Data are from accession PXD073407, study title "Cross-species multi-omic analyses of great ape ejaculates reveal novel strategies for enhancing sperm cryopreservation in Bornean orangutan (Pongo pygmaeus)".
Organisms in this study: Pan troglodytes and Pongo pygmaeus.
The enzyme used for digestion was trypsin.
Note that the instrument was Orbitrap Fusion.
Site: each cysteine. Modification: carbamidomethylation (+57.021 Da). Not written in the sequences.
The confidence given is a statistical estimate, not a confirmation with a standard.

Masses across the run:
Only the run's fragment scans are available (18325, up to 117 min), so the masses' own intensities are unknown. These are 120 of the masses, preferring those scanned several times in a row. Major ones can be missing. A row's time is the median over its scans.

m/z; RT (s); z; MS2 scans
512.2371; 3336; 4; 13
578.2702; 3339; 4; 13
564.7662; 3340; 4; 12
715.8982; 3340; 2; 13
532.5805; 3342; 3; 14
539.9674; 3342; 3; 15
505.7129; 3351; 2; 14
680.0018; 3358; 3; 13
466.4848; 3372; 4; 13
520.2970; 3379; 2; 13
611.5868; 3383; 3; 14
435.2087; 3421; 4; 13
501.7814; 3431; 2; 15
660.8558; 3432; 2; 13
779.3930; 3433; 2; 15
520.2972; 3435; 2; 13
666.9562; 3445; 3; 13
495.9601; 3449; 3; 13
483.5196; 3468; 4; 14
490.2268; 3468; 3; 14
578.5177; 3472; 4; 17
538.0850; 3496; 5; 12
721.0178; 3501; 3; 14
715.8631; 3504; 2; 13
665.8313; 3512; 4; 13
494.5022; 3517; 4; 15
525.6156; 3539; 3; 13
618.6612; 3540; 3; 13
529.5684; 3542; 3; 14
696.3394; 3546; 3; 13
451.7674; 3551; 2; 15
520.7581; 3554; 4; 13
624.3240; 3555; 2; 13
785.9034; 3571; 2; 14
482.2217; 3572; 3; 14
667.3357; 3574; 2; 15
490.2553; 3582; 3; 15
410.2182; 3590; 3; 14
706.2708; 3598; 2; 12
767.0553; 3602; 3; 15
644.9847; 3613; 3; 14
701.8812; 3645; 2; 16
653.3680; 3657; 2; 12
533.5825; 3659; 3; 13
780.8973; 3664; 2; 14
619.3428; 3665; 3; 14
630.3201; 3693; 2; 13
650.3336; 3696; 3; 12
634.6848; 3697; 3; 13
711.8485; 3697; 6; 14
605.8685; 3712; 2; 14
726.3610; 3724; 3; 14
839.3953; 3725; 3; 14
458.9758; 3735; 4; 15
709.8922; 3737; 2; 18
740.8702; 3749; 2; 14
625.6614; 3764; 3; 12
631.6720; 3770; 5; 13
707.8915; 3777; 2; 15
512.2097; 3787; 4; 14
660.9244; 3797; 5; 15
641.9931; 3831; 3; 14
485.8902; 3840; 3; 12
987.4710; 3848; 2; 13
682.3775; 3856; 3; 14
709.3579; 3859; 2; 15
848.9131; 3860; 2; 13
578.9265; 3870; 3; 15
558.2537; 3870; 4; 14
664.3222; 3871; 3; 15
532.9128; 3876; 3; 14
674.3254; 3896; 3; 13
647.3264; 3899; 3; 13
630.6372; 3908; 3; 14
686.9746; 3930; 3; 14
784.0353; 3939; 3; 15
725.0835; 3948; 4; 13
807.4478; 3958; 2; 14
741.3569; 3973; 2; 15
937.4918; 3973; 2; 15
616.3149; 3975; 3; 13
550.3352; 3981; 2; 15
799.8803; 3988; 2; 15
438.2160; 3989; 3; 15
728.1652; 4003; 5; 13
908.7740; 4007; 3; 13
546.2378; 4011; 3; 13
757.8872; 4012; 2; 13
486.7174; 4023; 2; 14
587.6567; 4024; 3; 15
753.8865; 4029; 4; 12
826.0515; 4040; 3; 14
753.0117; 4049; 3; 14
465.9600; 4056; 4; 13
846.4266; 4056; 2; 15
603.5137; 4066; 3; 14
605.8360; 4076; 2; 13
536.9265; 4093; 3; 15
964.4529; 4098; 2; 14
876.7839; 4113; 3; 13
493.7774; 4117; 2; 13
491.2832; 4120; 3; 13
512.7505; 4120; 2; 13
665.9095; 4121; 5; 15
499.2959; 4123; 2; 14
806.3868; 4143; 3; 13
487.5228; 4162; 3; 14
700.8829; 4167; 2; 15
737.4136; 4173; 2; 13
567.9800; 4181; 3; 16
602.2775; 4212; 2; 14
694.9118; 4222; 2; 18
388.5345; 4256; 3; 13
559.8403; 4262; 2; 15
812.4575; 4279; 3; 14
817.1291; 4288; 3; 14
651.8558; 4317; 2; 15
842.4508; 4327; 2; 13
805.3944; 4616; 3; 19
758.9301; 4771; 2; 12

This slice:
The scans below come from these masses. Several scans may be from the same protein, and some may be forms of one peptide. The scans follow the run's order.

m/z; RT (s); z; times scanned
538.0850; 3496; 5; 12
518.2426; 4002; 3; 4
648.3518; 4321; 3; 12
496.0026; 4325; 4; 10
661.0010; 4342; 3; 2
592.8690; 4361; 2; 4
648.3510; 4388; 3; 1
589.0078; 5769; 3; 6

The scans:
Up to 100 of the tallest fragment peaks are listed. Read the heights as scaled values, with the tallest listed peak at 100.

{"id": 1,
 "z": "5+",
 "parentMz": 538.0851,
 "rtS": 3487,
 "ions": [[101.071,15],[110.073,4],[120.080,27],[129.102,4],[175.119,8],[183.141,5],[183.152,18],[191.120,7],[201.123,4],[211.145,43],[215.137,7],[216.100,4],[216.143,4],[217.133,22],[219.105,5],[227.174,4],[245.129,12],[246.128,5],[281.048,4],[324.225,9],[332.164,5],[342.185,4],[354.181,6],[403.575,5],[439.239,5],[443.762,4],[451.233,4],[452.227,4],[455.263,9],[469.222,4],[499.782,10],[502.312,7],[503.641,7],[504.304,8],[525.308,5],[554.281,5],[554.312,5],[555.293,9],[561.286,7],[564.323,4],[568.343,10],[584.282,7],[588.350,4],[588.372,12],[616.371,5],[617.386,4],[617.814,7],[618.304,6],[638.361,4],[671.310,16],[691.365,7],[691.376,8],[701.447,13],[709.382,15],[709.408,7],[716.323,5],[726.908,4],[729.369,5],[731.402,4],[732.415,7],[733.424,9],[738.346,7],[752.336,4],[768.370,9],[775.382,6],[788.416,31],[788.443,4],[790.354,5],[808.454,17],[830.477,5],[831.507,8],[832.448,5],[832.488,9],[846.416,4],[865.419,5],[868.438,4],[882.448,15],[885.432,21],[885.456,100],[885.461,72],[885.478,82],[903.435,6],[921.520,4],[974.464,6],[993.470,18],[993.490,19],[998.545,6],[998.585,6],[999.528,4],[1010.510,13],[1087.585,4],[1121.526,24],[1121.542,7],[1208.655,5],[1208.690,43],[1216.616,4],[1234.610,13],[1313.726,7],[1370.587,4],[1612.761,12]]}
Fragment annotation: y1 = 175.119; y4 = 554.312; y5 = 691.365; y6 = 788.416; y7 = 885.461; y8 = 998.545; y8^2+ = 499.782; y10 = 1208.690; y10^3+ = 403.575; y12^2+ = 726.908; b5 = 584.282; b6 = 671.310; b7 = 768.370; b8 = 865.419; b9 = 993.470; b10 = 1121.542; b11 = 1234.610; b11^2+ = 617.814; y7-NH3 = 868.438; b11-H2O = 1216.616; a2 = 191.120; int. PLL = 324.225; int. PPQQ = 451.233; int. LPFP = 455.263; imm. Q = 101.071; imm. H = 110.073; imm. F = 120.080
Candidates, best first:
1. FAIDHSPPQQLPFPLLPPHHIER (99%)

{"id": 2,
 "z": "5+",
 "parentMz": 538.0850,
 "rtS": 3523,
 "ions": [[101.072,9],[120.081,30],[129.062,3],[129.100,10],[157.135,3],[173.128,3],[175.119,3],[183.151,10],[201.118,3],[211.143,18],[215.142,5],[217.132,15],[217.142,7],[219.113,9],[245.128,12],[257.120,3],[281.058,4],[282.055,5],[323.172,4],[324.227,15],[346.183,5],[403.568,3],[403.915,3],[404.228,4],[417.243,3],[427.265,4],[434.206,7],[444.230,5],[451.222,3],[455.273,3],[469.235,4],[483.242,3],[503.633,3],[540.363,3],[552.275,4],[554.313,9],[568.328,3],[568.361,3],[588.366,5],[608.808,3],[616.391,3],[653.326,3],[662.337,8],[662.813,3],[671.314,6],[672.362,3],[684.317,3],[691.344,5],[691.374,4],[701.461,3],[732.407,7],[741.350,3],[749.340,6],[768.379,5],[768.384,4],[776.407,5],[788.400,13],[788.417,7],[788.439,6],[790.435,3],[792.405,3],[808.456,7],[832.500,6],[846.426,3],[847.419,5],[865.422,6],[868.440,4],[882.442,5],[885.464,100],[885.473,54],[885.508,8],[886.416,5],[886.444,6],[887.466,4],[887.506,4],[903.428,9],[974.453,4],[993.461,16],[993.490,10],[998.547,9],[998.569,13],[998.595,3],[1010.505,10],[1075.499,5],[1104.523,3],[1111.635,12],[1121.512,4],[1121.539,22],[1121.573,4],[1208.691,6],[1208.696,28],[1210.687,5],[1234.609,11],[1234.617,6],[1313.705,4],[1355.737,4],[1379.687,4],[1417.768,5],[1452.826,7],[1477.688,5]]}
The same precursor as scan 1. Shared peaks include that scan's y1, y4, y5, y6, y7, y8, y10 and y10^3+.
Fragment annotation: y1 = 175.119; y3 = 417.243; y4 = 554.313; y5 = 691.374; y5^2+ = 346.183; y6 = 788.417; y7 = 885.473; y8 = 998.547; y9 = 1111.635; y10 = 1208.691; y10^3+ = 403.568; y11 = 1355.737; y12 = 1452.826; b2 = 219.113; b6 = 671.314; b7 = 768.379; b8 = 865.422; b9 = 993.490; b10 = 1121.539; b11 = 1234.617; b14^2+ = 788.400; y7-NH3 = 868.440; b8-H2O = 847.419; b10-NH3 = 1104.523; b10-H2O^2+ = 552.275; b11-H2O^2+ = 608.808; prec^4+ = 672.362; int. PPQ = 323.172; int. PLL = 324.227; int. PPHH = 469.235; imm. Q = 101.072; imm. F = 120.081
Candidates, best first:
1. FAIDHSPPQQLPFPLLPPHHIER (99%)

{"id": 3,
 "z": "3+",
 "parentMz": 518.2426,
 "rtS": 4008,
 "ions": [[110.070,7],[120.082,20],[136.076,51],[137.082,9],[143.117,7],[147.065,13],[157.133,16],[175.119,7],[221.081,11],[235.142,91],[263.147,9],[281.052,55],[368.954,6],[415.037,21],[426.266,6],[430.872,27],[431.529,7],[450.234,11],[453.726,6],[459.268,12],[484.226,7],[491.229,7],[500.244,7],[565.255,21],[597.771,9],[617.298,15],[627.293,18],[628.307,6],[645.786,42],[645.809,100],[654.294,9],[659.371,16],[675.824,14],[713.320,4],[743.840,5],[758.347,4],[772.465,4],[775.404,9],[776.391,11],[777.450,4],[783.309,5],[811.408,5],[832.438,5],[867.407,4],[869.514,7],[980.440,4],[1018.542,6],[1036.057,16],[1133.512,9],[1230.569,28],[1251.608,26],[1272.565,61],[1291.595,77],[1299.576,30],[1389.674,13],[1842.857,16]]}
Fragment annotation: none made
Candidates, best first: none found

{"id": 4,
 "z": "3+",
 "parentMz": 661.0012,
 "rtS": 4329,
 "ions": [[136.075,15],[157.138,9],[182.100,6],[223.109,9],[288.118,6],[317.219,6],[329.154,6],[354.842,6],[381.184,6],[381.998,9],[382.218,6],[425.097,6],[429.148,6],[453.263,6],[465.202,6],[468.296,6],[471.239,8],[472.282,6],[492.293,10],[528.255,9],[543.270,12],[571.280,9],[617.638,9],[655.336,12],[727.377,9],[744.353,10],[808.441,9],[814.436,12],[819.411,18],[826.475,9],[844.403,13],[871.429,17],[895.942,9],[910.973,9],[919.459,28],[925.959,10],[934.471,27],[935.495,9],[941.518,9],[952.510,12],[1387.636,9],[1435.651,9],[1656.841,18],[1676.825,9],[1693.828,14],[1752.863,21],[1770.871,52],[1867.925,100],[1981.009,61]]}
Fragment annotation: none made
Candidates, best first: no peptide assigned

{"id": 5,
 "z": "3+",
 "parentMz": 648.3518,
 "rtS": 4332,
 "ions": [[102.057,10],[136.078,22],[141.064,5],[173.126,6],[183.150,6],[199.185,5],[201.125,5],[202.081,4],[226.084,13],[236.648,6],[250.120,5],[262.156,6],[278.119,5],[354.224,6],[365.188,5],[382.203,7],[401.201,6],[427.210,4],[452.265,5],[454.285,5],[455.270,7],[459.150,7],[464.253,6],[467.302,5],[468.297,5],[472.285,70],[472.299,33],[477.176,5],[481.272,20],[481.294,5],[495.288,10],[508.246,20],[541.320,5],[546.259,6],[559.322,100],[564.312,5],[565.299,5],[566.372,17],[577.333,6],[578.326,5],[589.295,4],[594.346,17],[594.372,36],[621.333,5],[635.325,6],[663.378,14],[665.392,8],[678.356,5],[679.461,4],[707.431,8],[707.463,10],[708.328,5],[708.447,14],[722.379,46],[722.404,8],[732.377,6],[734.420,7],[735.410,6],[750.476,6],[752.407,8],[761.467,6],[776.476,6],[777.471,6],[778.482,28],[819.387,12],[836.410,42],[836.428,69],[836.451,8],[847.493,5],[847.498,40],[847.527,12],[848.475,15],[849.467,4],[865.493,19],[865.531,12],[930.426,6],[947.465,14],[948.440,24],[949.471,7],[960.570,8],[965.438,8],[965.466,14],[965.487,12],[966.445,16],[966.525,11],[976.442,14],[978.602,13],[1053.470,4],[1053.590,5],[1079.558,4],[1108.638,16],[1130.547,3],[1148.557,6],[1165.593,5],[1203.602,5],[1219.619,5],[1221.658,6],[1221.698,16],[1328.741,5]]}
Fragment annotation: y2 = 262.156; y4 = 472.285; y4^2+ = 236.648; y5 = 559.322; y6 = 722.379; y7 = 836.428; y8 = 965.466; y10 = 1165.593; b4 = 382.203; b5 = 495.288; b6 = 594.372; b7 = 707.431; b8 = 778.482; b9 = 865.531; b10 = 978.602; b12 = 1221.698; y4-H2O = 454.285; y4-NH3 = 455.270; y5-H2O = 541.320; y7-NH3 = 819.387; y8-H2O = 947.465; y8-NH3 = 948.440; y10-NH3 = 1148.557; y11-NH3 = 1219.619; b4-NH3 = 365.188; b6-NH3 = 577.333; b8-NH3 = 761.467; b9-H2O = 847.498; b9-NH3 = 848.475; b10-H2O = 960.570; a2 = 183.150; a5 = 467.302; int. SL = 201.125; int. ASLE = 401.201; imm. E = 102.057; imm. Y = 136.078
Candidates, best first:
1. LPNGLVIASLENYSPISR (99%)

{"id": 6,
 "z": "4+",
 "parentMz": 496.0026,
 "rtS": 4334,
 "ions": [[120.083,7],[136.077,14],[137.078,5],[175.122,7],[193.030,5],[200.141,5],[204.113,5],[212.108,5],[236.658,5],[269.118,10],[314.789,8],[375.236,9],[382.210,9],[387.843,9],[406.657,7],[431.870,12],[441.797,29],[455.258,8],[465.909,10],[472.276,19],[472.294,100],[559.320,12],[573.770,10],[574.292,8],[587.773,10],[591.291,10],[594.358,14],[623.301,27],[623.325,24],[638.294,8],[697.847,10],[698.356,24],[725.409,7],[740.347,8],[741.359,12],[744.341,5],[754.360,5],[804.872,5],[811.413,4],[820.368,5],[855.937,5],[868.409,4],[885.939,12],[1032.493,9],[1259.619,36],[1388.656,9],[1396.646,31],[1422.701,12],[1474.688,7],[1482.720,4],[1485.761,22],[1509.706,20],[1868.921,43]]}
Fragment annotation: y1 = 175.122; y3 = 375.236; y4 = 472.294; y5 = 559.320; y16^2+ = 885.939; b4 = 382.210; b6 = 594.358; b12 = 1259.619; b13 = 1422.701; b14 = 1509.706; y4-NH3 = 455.258; imm. Y = 136.077
Candidates, best first:
1. LPNGLVIASLENYSPISR with a calcium ion in place of two protons (+37.947 Da); the site is not settled (40%)
2. none of these (60%)

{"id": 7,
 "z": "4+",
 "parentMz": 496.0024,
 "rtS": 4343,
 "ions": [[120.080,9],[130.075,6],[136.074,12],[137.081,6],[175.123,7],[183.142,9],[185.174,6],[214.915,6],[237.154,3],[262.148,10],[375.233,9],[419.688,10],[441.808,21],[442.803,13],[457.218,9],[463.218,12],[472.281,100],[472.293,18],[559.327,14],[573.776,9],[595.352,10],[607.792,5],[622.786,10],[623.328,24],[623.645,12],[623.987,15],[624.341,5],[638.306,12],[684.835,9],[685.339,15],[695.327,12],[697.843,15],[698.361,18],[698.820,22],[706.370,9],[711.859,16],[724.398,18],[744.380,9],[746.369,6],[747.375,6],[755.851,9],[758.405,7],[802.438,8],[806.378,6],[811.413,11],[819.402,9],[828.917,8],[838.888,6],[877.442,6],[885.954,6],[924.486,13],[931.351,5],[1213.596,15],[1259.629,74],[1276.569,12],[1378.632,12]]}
Fragment annotation: y2 = 262.148; y3 = 375.233; y4 = 472.293; y5 = 559.327; y15^2+ = 828.917; y16^2+ = 885.954; b12 = 1259.629; y7-NH3 = 819.402; y16-NH3^2+ = 877.442; imm. Y = 136.074
Candidates, best first:
1. LPNGLVIASLENYSPISR + a calcium ion in place of two protons (+37.947 Da) (site open) (40%)
2. none of these (60%)

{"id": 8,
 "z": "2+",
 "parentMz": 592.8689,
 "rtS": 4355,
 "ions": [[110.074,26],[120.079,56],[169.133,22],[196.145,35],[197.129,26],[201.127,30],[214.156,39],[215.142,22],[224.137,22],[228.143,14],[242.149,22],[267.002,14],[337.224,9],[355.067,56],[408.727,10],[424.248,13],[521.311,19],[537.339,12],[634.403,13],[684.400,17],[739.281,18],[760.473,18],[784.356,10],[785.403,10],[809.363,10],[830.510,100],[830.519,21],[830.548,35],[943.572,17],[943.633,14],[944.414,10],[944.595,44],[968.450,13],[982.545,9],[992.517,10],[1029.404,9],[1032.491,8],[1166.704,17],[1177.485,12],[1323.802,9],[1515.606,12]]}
Fragment annotation: y4 = 521.311; y5 = 634.403; y7 = 830.510; b2 = 242.149; b2-H2O = 224.137; b3-H2O = 337.224; b7-H2O = 760.473; a2 = 214.156; int. PVLNI = 537.339; imm. F = 120.079
Candidates, best first:
1. QILPVLNIFK (90%)

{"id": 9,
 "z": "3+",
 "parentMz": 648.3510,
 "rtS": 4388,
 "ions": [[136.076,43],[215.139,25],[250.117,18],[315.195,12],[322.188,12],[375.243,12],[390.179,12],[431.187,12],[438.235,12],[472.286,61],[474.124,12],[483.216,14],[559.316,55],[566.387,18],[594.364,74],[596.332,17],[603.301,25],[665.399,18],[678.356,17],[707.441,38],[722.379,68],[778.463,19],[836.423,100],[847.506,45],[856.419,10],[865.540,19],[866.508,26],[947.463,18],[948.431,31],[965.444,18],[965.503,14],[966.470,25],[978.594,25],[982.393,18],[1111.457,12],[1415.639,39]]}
Same precursor as scan 5. Shared peaks include that scan's b6, b7, b10, y4, y5, y6 and y7.
Fragment annotation: y4 = 472.286; y5 = 559.316; y6 = 722.379; y7 = 836.423; b6 = 594.364; b7 = 707.441; b10 = 978.594; y8-H2O = 947.463; y8-NH3 = 948.431; b9-H2O = 847.506; imm. Y = 136.076
Candidates, best first:
1. LPNGLVIASLENYSPISR (90%)

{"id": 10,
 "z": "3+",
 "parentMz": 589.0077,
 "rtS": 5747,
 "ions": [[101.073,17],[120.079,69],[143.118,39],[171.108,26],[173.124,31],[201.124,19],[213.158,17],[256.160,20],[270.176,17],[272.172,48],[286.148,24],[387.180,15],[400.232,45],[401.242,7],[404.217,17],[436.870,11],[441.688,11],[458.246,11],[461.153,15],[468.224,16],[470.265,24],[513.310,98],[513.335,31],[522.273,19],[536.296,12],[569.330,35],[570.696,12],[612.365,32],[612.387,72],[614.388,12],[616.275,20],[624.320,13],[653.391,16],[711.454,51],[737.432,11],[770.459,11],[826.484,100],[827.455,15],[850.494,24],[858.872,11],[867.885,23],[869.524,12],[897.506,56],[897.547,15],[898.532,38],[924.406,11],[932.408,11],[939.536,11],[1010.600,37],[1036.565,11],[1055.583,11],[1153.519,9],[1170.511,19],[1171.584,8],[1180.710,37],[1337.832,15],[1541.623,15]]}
Fragment annotation: y2 = 272.172; y3 = 400.232; y4 = 513.310; y5 = 612.387; y6 = 711.454; y7 = 826.484; y8 = 897.506; y9 = 1010.600; y11 = 1180.710; b4 = 387.180; b10 = 939.536; b8-H2O = 737.432; b9-H2O = 850.494; b11-H2O = 1036.565; a2 = 143.118; int. TV = 201.124
Candidates, best first:
1. GLDTVVGLLADVVLQPR (99%)

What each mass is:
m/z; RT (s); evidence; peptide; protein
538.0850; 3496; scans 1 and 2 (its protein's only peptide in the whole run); FAIDHSPPQQLPFPLLPPHHIER; SPATA31D1 isoform 1 (A0A2J8MRM4) (rests on one peptide)
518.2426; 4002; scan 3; unassigned; -
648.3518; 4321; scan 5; LPNGLVIASLENYSPISR; UQCRC2
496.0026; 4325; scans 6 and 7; LPNGLVIASLENYSPISR and a calcium ion in place of two protons (+37.947 Da), position not fixed by the fragments (only a guess); UQCRC2, if the peptide is right
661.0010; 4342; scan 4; unassigned; -
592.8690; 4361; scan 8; QILPVLNIFK; PACRG
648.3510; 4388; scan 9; LPNGLVIASLENYSPISR; UQCRC2
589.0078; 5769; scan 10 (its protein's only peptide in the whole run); GLDTVVGLLADVVLQPR; Mitochondrial-processing peptidase subunit alpha (A0A2J8N9V2) (rests on one peptide)